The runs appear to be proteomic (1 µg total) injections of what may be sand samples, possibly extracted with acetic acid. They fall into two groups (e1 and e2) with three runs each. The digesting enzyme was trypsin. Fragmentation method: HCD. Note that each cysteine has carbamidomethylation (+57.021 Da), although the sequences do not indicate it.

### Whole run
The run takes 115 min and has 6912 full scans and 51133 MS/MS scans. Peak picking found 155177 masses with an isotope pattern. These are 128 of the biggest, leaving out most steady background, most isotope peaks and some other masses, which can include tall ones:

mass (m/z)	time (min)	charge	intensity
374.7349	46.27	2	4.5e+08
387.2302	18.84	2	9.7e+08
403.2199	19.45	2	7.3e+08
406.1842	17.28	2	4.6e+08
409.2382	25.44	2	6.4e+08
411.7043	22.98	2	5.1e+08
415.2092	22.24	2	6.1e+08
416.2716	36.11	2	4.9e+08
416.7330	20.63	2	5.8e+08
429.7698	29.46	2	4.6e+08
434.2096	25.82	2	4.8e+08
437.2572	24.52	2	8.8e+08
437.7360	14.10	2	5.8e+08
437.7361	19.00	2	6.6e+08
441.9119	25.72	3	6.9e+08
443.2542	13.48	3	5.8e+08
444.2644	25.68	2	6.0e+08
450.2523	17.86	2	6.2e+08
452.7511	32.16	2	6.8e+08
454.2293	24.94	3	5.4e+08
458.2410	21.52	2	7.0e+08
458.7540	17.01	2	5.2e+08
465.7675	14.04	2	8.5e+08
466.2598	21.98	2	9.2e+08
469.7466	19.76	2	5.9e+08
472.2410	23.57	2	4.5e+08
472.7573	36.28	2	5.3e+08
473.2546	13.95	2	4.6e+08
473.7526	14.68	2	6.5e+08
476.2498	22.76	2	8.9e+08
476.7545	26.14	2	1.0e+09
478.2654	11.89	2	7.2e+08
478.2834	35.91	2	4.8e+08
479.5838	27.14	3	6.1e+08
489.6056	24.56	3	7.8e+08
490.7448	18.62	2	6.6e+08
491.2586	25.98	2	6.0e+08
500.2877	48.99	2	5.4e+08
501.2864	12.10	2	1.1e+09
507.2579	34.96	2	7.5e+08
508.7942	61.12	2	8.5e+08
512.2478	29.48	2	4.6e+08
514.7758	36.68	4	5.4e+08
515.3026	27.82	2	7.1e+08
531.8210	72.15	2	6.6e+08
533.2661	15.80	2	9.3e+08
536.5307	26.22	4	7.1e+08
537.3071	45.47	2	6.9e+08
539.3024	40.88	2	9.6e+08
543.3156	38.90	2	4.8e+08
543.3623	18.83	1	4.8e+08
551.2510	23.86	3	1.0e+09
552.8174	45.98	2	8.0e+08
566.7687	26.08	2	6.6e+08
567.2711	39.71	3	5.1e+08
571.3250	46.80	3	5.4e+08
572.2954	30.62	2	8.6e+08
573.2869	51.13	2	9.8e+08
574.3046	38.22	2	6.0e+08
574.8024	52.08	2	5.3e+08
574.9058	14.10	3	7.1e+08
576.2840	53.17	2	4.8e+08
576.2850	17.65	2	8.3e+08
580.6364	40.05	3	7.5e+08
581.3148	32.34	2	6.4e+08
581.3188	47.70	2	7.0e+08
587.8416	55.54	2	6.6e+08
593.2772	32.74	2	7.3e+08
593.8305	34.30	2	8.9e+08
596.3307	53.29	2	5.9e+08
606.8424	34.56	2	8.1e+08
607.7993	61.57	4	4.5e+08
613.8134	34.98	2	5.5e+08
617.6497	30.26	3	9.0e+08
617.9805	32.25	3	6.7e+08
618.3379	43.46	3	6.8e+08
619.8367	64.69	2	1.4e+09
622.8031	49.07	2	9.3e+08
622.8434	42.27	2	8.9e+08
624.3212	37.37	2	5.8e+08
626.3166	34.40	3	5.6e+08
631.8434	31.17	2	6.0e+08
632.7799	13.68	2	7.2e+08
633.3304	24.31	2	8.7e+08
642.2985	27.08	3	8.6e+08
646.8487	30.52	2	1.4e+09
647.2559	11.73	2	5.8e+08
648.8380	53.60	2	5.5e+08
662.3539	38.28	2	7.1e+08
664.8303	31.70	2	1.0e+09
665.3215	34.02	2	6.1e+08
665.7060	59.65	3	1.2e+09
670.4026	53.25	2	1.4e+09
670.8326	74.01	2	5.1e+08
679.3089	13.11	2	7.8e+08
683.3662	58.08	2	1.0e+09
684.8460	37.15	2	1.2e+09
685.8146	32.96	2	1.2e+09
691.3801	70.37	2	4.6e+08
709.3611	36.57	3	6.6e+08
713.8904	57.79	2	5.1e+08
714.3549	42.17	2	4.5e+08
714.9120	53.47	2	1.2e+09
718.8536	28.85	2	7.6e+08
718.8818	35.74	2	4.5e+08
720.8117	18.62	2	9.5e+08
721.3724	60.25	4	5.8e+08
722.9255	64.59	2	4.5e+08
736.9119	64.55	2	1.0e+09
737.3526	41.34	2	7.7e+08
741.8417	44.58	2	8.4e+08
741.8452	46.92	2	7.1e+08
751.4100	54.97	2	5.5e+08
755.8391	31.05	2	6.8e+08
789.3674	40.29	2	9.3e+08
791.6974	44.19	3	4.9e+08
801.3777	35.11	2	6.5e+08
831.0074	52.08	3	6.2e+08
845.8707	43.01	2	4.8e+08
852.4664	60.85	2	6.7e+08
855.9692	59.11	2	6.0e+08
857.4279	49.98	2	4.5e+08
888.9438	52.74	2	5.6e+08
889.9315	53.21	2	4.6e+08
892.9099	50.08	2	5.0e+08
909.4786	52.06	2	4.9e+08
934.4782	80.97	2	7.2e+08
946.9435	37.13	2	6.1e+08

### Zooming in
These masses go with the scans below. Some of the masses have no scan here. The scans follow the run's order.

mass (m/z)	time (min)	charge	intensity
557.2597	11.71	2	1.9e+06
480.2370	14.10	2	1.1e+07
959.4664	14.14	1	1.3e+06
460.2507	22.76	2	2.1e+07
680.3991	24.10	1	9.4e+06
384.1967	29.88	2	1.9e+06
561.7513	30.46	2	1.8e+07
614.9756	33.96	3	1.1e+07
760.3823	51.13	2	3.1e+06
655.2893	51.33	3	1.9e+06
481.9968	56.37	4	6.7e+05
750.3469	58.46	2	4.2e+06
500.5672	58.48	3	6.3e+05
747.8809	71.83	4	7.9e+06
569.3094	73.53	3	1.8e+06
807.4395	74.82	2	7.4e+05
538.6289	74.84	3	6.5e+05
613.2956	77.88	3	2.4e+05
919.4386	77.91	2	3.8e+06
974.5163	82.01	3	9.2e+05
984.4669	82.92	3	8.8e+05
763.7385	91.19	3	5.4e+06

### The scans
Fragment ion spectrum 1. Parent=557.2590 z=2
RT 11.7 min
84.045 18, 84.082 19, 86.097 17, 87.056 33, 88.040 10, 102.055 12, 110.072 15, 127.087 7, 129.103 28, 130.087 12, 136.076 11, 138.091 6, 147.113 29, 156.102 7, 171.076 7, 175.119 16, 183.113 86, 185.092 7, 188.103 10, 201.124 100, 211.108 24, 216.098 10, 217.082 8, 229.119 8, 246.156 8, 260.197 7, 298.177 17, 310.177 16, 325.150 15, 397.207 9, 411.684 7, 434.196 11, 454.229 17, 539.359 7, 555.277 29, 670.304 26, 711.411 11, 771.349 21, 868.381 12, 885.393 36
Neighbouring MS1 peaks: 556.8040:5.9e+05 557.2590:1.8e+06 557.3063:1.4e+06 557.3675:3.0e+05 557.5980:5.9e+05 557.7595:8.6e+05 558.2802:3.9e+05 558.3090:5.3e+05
Explained peaks:
- y1 +K, 147.113
- y2 +Y, 310.177
- y3 +S, 397.207
- y4 +G, 454.229
- y5 +T, 555.277
- y6 +D, 670.304
- y7 +T, 771.349
- y8 +N, 885.393
- b2 +EV, 229.119
- y1-H2O, 129.103
- y1-NH3, 130.087
- y8-H2O²⁺, 434.196
- b2-H2O, 211.108
- b3-H2O, 325.150
- a1, 102.055
- a2, 201.124
- int NT-CO, 188.103
- int NT, 216.098
- int TD, 217.082
- immonium E-H2O, 84.045
- immonium K-NH3, 84.082
- immonium N, 87.056
- immonium D, 88.040
- immonium Y, 136.076
Candidates, best first:
1. EVNTDTGSYK [99%]

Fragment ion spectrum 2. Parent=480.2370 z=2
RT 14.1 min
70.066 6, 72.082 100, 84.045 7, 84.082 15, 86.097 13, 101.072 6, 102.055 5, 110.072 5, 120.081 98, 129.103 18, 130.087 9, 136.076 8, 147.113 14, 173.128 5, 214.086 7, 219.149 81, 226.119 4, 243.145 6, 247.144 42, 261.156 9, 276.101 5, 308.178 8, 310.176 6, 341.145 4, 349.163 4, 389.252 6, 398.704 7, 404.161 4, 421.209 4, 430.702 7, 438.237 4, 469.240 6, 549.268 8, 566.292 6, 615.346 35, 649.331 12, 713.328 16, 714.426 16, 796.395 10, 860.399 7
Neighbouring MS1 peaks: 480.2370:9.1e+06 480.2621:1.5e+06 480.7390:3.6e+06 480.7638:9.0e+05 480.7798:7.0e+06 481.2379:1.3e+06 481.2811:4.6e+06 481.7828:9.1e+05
Explained peaks:
- y1 +K, 147.113
- y2 +Y, 310.176
- y3 +Q, 438.237
- y4 +Q, 566.292
- y5 +M[Oxidation], 713.328
- y6 +F, 860.399
- y6²⁺, 430.702
- b2 +VF, 247.144
- y1-H2O, 129.103
- y1-NH3, 130.087
- y3-NH3, 421.209
- y4-NH3, 549.268
- y5-CH4SO, 649.331
- y6-CH4SO, 796.395
- y6-CH4SO²⁺, 398.704
- a2, 219.149
- int M[Oxidation]Q, 276.101
- int M[Oxidation]QQ, 404.161
- immonium V, 72.082
- immonium Q-NH3, 84.045
- immonium K-NH3, 84.082
- immonium Q, 101.072
- immonium F, 120.081
- immonium Y, 136.076
Candidates, best first:
1. VFM[Oxidation]QQYK [99%]

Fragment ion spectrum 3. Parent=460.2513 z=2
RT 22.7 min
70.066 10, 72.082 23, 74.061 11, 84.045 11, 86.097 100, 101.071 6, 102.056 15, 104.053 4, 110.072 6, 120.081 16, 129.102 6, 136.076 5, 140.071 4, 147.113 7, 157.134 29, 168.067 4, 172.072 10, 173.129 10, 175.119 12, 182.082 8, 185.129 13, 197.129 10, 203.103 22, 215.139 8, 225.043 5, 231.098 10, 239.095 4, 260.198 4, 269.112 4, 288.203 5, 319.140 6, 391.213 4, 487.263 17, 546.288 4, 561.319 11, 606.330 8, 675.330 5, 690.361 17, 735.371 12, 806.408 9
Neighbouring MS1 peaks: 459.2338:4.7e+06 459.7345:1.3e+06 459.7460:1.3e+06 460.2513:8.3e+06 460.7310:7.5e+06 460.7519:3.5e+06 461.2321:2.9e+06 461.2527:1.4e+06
Explained peaks:
- y1 +K, 147.113
- y2 +L, 260.198
- y5 +SMQ, 606.330
- y6 +E, 735.371
- y7 +A, 806.408
- b2 +LA, 185.129
- y1-H2O, 129.102
- a2, 157.134
- immonium E-H2O, 84.045
- immonium L/I, 86.097
- immonium Q, 101.071
- immonium E, 102.056
- immonium M, 104.053
Candidates, best first:
1. LAESMQLK [99%]

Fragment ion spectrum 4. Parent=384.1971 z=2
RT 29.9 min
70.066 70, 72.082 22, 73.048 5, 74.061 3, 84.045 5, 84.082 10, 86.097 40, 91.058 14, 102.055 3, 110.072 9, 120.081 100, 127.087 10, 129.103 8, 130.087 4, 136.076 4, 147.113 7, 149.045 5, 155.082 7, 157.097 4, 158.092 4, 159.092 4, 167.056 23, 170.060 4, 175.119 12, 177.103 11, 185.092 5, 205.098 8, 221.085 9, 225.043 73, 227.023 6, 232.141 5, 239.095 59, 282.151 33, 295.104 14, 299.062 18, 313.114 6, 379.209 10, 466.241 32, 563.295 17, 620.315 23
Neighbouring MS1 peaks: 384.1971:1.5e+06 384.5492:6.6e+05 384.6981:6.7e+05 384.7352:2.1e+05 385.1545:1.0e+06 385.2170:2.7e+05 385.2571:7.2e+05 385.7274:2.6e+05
Explained peaks:
- y1 +R, 175.119
- y2 +G, 232.141
- y3 +F, 379.209
- y4 +S, 466.241
- y5 +P, 563.295
- y5²⁺, 282.151
- y6 +G, 620.315
- b2 +FG, 205.098
- y1-NH3, 158.092
- a2, 177.103
- int GP-CO, 127.087
- int GP, 155.082
- int PS-CO, 157.097
- int PS, 185.092
- immonium P, 70.066
- immonium F, 120.081
Candidates, best first:
1. FGPSFGR [90%]

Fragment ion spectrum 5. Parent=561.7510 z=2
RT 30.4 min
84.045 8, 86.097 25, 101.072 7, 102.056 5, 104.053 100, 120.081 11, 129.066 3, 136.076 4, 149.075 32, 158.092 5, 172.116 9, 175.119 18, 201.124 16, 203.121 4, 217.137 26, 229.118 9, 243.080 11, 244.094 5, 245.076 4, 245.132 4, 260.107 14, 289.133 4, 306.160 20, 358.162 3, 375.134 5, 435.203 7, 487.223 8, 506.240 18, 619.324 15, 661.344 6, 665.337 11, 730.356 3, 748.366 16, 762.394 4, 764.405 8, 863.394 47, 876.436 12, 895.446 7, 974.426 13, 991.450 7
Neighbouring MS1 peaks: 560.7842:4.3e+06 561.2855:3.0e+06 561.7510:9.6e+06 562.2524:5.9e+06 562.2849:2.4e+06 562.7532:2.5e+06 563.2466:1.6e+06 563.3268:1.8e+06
Explained peaks:
- y1 +R, 175.119
- y2 +M, 306.160
- y3 +E, 435.203
- y4 +A, 506.240
- y5 +L, 619.324
- y6 +E, 748.366
- y7 +D, 863.394
- y8 +Q, 991.450
- b2 +MQ, 260.107
- b3 +D, 375.134
- y1-NH3, 158.092
- y2-NH3, 289.133
- y6-H2O, 730.356
- y8-NH3, 974.426
- y8-H2O²⁺, 487.223
- b2-NH3, 243.080
- int QD, 244.094
- int DE, 245.076
- int DEL, 358.162
- immonium E-H2O, 84.045
- immonium L/I, 86.097
- immonium Q, 101.072
- immonium E, 102.056
- immonium M, 104.053
Candidates, best first:
1. MQDELAEMR [99%]

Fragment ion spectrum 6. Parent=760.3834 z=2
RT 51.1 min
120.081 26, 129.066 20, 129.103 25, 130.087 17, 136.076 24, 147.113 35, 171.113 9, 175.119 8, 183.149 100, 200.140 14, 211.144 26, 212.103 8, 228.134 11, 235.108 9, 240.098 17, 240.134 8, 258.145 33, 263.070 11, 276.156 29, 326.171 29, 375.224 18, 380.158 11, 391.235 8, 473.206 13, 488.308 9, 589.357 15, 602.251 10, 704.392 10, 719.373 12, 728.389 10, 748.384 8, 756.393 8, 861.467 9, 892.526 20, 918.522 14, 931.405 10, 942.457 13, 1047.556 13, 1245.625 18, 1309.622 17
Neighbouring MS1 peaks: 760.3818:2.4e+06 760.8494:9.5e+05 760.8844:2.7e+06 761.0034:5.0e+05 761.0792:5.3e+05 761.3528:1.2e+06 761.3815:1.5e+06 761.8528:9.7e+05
Explained peaks:
- y1 +K, 147.113
- y3 +ID, 375.224
- y6 +SLE, 704.392
- y1-H2O, 129.103
- y1-NH3, 130.087
Candidates, best first:
1. QLGMGSEISLEIDK [55%]
2. DLEEKWSKEVEK [10%]
Another sequence also explains some of the peaks.

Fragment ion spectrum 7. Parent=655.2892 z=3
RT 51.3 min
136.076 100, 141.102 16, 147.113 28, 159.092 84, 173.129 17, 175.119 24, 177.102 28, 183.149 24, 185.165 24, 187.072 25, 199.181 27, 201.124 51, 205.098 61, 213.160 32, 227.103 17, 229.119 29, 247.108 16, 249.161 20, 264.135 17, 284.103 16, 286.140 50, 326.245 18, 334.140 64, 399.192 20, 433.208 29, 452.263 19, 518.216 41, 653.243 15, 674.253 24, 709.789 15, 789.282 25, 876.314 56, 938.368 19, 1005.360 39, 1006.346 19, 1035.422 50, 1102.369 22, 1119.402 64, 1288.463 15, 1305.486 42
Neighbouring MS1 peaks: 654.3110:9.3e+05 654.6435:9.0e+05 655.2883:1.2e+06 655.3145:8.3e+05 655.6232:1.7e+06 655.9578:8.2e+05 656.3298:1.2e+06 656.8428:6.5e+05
Explained peaks:
- y1 +K, 147.113
- y5, 674.253
- y6 +D, 789.282
- y7 +S, 876.314
- y8 +E, 1005.360
- y9 +N, 1119.402
- y10 +W, 1305.486
- y10²⁺, 653.243
- y11²⁺ +L, 709.789
- b2 +FG, 205.098
- b3 +E, 334.140
- b4 +V, 433.208
- y9-NH3, 1102.369
- y10-NH3, 1288.463
- a2, 177.102
- int VI-CO, 185.165
- int GE, 187.072
- int EV-CO, 201.124
- int VI, 213.160
- int EV, 229.119
- int GEV, 286.140
- int VIL, 326.245
- immonium W, 159.092
Candidates, best first:
1. FGEVILWNESDCDHDK [99%]

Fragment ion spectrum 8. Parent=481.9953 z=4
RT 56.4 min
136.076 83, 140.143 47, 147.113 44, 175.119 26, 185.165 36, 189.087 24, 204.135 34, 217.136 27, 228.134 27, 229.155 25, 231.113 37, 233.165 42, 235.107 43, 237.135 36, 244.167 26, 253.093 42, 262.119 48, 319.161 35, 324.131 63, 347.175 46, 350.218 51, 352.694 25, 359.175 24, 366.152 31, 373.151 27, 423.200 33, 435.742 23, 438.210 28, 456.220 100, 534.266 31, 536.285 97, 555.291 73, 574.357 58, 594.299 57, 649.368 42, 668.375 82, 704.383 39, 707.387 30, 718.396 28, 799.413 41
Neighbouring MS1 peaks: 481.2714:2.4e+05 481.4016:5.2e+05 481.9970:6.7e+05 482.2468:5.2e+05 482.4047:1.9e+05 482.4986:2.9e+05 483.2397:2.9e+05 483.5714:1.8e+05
Explained peaks:
- y1 +K, 147.113
- y2 +G, 204.135
- y3 +D, 319.161
- y4 +H, 456.220
- y5 +V, 555.291
- y6 +L, 668.375
- y7 +M, 799.413
- b3 +LVH, 350.218
- b5 +AD, 536.285
- b6 +L, 649.368
- y4-H2O, 438.210
- b7-H2O, 718.396
- a2, 185.165
- int VH, 237.135
- int HD, 253.093
- int FN, 262.119
- int HAD, 324.131
- int NML, 359.175
- int VHAD, 423.200
Candidates, best first:
1. LVHADLSEFNMLVHDGK [99%]

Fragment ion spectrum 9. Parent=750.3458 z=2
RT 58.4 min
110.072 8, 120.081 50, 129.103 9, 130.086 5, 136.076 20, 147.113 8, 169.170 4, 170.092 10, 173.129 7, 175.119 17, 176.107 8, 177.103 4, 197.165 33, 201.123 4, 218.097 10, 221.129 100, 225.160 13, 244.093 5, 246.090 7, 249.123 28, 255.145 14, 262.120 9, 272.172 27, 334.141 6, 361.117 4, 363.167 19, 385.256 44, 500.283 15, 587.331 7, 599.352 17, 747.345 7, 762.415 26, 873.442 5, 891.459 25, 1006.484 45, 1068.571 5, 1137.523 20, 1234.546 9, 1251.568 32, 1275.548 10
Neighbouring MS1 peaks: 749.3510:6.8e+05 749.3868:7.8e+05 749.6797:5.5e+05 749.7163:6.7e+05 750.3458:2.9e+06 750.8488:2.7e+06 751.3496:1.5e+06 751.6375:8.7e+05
Explained peaks:
- y1 +R, 175.119
- y2 +P, 272.172
- y3 +L, 385.256
- y4 +D, 500.283
- y5 +V, 599.352
- y6 +Y, 762.415
- y7 +E, 891.459
- y8 +D, 1006.484
- y9 +M, 1137.523
- y10 +N, 1251.568
- b2 +TF, 249.123
- b3 +N, 363.167
- y2-NH3, 255.145
- y7-H2O, 873.442
- y10-NH3, 1234.546
- a2, 221.129
- int NM-CO, 218.097
- int NM, 246.090
- int FN, 262.120
- int NMD, 361.117
- immonium F, 120.081
- immonium Y, 136.076
Candidates, best first:
1. TFNMDEYVDLPR [99%]

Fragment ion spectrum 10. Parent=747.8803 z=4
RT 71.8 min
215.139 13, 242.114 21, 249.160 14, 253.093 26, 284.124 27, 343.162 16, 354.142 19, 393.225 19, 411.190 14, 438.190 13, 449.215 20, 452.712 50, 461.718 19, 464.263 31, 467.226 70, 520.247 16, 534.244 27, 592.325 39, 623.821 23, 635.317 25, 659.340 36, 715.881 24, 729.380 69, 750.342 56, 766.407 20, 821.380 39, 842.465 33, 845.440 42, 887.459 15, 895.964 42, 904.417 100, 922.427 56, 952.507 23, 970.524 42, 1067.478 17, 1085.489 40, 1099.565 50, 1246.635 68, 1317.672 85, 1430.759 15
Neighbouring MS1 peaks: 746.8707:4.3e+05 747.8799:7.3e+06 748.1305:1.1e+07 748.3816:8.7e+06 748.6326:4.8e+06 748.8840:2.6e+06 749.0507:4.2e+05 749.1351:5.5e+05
Explained peaks:
- y3 +AFR, 393.225
- y4 +A, 464.263
- y5 +Q, 592.325
- y6 +H, 729.380
- y7 +L, 842.465
- y8 +Q, 970.524
- y9 +E, 1099.565
- y10 +F, 1246.635
- y10²⁺, 623.821
- y11 +A, 1317.672
- y11²⁺, 659.340
- y12 +I, 1430.759
- y12²⁺, 715.881
- y13²⁺ +T, 766.407
- y15²⁺ +GT, 845.440
- y16²⁺ +T, 895.964
- y17²⁺ +L, 952.507
- b2 +HD, 253.093
- b3 +T, 354.142
- b4 +L, 467.226
- b6 +PA, 635.317
- b7 +D, 750.342
- b8 +A, 821.380
- b8²⁺, 411.190
- b9 +T, 922.427
- b9²⁺, 461.718
- b10 +Y, 1085.489
- y16-NH3²⁺, 887.459
- b4-H2O, 449.215
- b9-H2O, 904.417
- b9-H2O²⁺, 452.712
- b10-H2O, 1067.478
- b10-H2O²⁺, 534.244
- int TL, 215.139
- int PAD, 284.124
Candidates, best first:
1. HDTLPADATYLTGTTIAFEQLHQAAFR [99%]

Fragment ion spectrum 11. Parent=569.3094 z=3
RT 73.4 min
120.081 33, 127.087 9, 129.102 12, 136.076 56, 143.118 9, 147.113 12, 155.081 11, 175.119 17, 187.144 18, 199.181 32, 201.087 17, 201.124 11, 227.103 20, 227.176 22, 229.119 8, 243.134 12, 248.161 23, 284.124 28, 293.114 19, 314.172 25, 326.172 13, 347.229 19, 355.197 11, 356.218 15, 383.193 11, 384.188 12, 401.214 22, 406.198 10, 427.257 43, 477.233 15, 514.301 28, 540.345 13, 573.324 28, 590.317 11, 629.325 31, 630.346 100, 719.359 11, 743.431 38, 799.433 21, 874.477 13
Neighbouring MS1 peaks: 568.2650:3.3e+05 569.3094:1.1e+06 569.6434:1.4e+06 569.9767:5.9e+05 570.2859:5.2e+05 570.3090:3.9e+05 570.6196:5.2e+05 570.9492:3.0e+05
Explained peaks:
- y1 +K, 147.113
- y2 +T, 248.161
- y3 +V, 347.229
- y5 +PE, 573.324
- y6 +G, 630.346
- y7 +L, 743.431
- y8 +M, 874.477
- b2 +II, 227.176
- b3 +E, 356.218
- b4 +A, 427.257
- b5 +I, 540.345
- y1-H2O, 129.102
- a2, 199.181
- int GP-CO, 127.087
- int GP, 155.081
- int EA, 201.087
- int VT, 201.124
- int PE, 227.103
- int EV, 229.119
- int IE, 243.134
- int GPE, 284.124
- int YE, 293.114
- int IEA, 314.172
- int PEV, 326.172
- int GPEV, 383.193
- int IYE, 406.198
- int EAIY, 477.233
- immonium Y, 136.076
Candidates, best first:
1. IIEAIYEMLGPEVTK [99%]
Looks chimeric with: TICLSGFMGIDLPER (3+), giving y1 175.119, y3 401.214, y4 514.301, y5 629.325, y7 799.433

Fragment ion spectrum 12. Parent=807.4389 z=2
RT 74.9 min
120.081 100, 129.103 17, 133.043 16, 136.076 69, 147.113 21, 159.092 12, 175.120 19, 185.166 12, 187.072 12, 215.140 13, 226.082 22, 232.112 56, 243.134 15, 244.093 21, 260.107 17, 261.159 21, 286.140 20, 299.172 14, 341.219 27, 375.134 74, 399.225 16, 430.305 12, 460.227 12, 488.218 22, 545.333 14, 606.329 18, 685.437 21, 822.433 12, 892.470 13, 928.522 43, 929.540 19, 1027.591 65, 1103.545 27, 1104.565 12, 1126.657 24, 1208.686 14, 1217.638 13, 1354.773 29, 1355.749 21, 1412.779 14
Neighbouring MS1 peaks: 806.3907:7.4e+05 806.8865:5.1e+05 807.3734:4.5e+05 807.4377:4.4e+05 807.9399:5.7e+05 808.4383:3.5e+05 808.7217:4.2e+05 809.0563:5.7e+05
Explained peaks:
- y1 +R, 175.120
- y6, 685.437
- y8 +NE, 928.522
- y9 +V, 1027.591
- y10 +V, 1126.657
- y12 +DL, 1354.773
- b2 +CV, 260.107
- b3 +D, 375.134
- b4 +L, 488.218
- a1, 133.043
- a2, 232.112
- a4, 460.227
- int EL-CO, 215.140
- int NE-H2O, 226.082
- int EL, 243.134
- int NE, 244.093
- int LAN, 299.172
Candidates, best first:
1. CVDLVVNELANVIR [99%]

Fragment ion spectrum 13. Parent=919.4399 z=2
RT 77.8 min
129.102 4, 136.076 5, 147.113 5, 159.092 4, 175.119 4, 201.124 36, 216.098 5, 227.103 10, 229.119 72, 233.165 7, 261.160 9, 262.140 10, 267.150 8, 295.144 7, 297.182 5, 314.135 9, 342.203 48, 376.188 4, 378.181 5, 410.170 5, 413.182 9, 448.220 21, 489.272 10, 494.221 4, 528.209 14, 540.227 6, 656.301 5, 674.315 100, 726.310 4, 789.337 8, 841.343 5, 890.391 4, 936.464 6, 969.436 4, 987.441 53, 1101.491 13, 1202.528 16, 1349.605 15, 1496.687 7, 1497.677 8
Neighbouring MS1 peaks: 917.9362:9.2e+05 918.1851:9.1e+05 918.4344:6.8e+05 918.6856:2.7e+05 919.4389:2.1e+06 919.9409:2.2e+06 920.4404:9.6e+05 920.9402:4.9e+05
Explained peaks:
- y1 +K, 147.113
- y2 +D, 262.140
- y3 +W, 448.220
- y5 +PE, 674.315
- y6 +D, 789.337
- y7 +T, 890.391
- y8 +P, 987.441
- y8²⁺, 494.221
- y9 +N, 1101.491
- y10 +T, 1202.528
- y11 +F, 1349.605
- b2 +DL, 229.119
- b3 +L, 342.203
- b4 +F, 489.272
- y1-H2O, 129.102
- y5-H2O, 656.301
- y8-H2O, 969.436
- a2, 201.124
- int TN, 216.098
- int PE, 227.103
- int LF-CO, 233.165
- int LF, 261.160
- int FF-CO, 267.150
- int FF, 295.144
- int PTD, 314.135
- int PEW, 413.182
- int DPEW, 528.209
- int PTDPE, 540.227
- int PTDPEW, 726.310
- immonium W, 159.092
Candidates, best first:
1. DLLFFTNPTDPEWDK [99%]

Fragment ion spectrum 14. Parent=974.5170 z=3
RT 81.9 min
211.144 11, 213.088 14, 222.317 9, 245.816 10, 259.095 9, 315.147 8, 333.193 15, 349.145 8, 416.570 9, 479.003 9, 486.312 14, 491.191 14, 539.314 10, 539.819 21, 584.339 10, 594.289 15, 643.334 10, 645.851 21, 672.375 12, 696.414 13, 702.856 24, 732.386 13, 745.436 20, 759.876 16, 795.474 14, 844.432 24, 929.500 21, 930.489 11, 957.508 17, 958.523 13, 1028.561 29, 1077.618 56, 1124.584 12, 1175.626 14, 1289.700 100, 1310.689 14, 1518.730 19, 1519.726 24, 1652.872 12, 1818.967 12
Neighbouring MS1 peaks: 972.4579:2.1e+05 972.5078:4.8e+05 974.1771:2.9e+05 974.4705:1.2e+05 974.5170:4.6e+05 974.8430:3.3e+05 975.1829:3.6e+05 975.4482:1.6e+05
Explained peaks:
- y2 +WK, 333.193
- y5 +IHI, 696.414
- y6 +V, 795.474
- y9 +PNA, 1077.618
- y9²⁺, 539.314
- y11 +PD, 1289.700
- b4, 486.312
- b5 +W, 672.375
- b7 +QE, 929.500
- b8 +V, 1028.561
- b9 +F, 1175.626
- b11²⁺ +DN, 702.856
- b12 +N, 1518.730
- b12²⁺, 759.876
- int PI, 211.144
- int PD, 213.088
- int WQ, 315.147
- int FDNN, 491.191
- int PDPNAV, 594.289
- y9²⁺+i, 539.819
- b12+i, 1519.726
Candidates, best first:
1. KPIFWQEVFDNNIPDPNAVIHIWK isolated at M+1 [98%]

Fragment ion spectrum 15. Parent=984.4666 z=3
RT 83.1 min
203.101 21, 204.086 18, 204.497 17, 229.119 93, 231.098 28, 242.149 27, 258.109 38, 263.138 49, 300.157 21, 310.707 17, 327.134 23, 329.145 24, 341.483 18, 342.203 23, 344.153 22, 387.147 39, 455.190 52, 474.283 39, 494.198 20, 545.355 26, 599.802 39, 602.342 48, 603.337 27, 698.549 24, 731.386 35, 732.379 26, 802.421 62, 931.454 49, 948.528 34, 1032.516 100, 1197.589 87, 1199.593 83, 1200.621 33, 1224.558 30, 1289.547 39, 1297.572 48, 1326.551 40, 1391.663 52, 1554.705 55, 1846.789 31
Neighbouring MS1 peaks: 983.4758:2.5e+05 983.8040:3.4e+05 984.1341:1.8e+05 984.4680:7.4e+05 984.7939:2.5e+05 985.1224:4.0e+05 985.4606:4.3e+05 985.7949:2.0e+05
Explained peaks: none
Candidates, best first: unassigned

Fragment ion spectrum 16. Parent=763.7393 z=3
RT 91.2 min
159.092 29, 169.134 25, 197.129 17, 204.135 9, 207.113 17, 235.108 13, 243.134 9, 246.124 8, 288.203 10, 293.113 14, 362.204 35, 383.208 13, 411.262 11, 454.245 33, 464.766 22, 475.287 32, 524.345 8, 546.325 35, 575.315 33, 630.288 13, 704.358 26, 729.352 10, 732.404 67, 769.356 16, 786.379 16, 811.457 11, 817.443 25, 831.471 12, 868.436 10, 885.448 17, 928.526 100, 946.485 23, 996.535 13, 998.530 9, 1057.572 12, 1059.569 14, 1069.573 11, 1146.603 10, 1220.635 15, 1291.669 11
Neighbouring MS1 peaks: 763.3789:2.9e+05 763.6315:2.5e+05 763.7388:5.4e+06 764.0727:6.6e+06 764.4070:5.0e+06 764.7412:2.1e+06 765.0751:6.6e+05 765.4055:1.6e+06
Explained peaks:
- y2 +GK, 204.135
- y4 +GT, 362.204
- y5 +I, 475.287
- y6 +A, 546.325
- y7 +W, 732.404
- y8 +V, 831.471
- y9 +P, 928.526
- y9²⁺, 464.766
- y10 +E, 1057.572
- y11 +Y, 1220.635
- y12 +A, 1291.669
- b7, 786.379
- b8 +V, 885.448
- b9 +I, 998.530
- b10 +A, 1069.573
- b7-NH3, 769.356
- int PV-CO, 169.134
- int PV, 197.129
- int AY-CO, 207.113
- int AY, 235.108
- int YE, 293.113
- int PVW, 383.208
- int PVWA, 454.245
- immonium W, 159.092
Candidates, best first:
1. GVSWENIVIAYEPVWAIGTGK [99%]
Looks chimeric with: IPTVISAEGQFSLELEGTELR (3+), giving y2 288.203, b4 411.262, b5 524.345, y5 575.315, y6 704.358, b8 811.457, y7 817.443, y8 946.485, b10 996.535, y9 1059.569, y10 1146.603

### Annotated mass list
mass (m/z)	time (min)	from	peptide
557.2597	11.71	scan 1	EVNTDTGSYK
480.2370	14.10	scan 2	VFM[Oxidation]QQYK
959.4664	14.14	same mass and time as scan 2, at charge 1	VFM[Oxidation]QQYK
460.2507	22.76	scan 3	LAESMQLK
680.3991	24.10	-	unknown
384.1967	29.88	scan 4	FGPSFGR
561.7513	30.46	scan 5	MQDELAEMR
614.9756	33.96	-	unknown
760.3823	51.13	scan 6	QLGMGSEISLEIDK (uncertain)
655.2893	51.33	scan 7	FGEVILWNESDCDHDK
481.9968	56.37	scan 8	LVHADLSEFNMLVHDGK
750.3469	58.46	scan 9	TFNMDEYVDLPR
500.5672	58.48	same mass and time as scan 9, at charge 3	TFNMDEYVDLPR
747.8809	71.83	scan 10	HDTLPADATYLTGTTIAFEQLHQAAFR
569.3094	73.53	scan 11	IIEAIYEMLGPEVTK
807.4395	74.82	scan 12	CVDLVVNELANVIR
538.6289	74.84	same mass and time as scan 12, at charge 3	CVDLVVNELANVIR
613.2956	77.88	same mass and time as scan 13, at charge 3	DLLFFTNPTDPEWDK
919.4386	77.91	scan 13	DLLFFTNPTDPEWDK
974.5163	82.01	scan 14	KPIFWQEVFDNNIPDPNAVIHIWK isolated at M+1
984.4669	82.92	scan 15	unknown
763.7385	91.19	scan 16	GVSWENIVIAYEPVWAIGTGK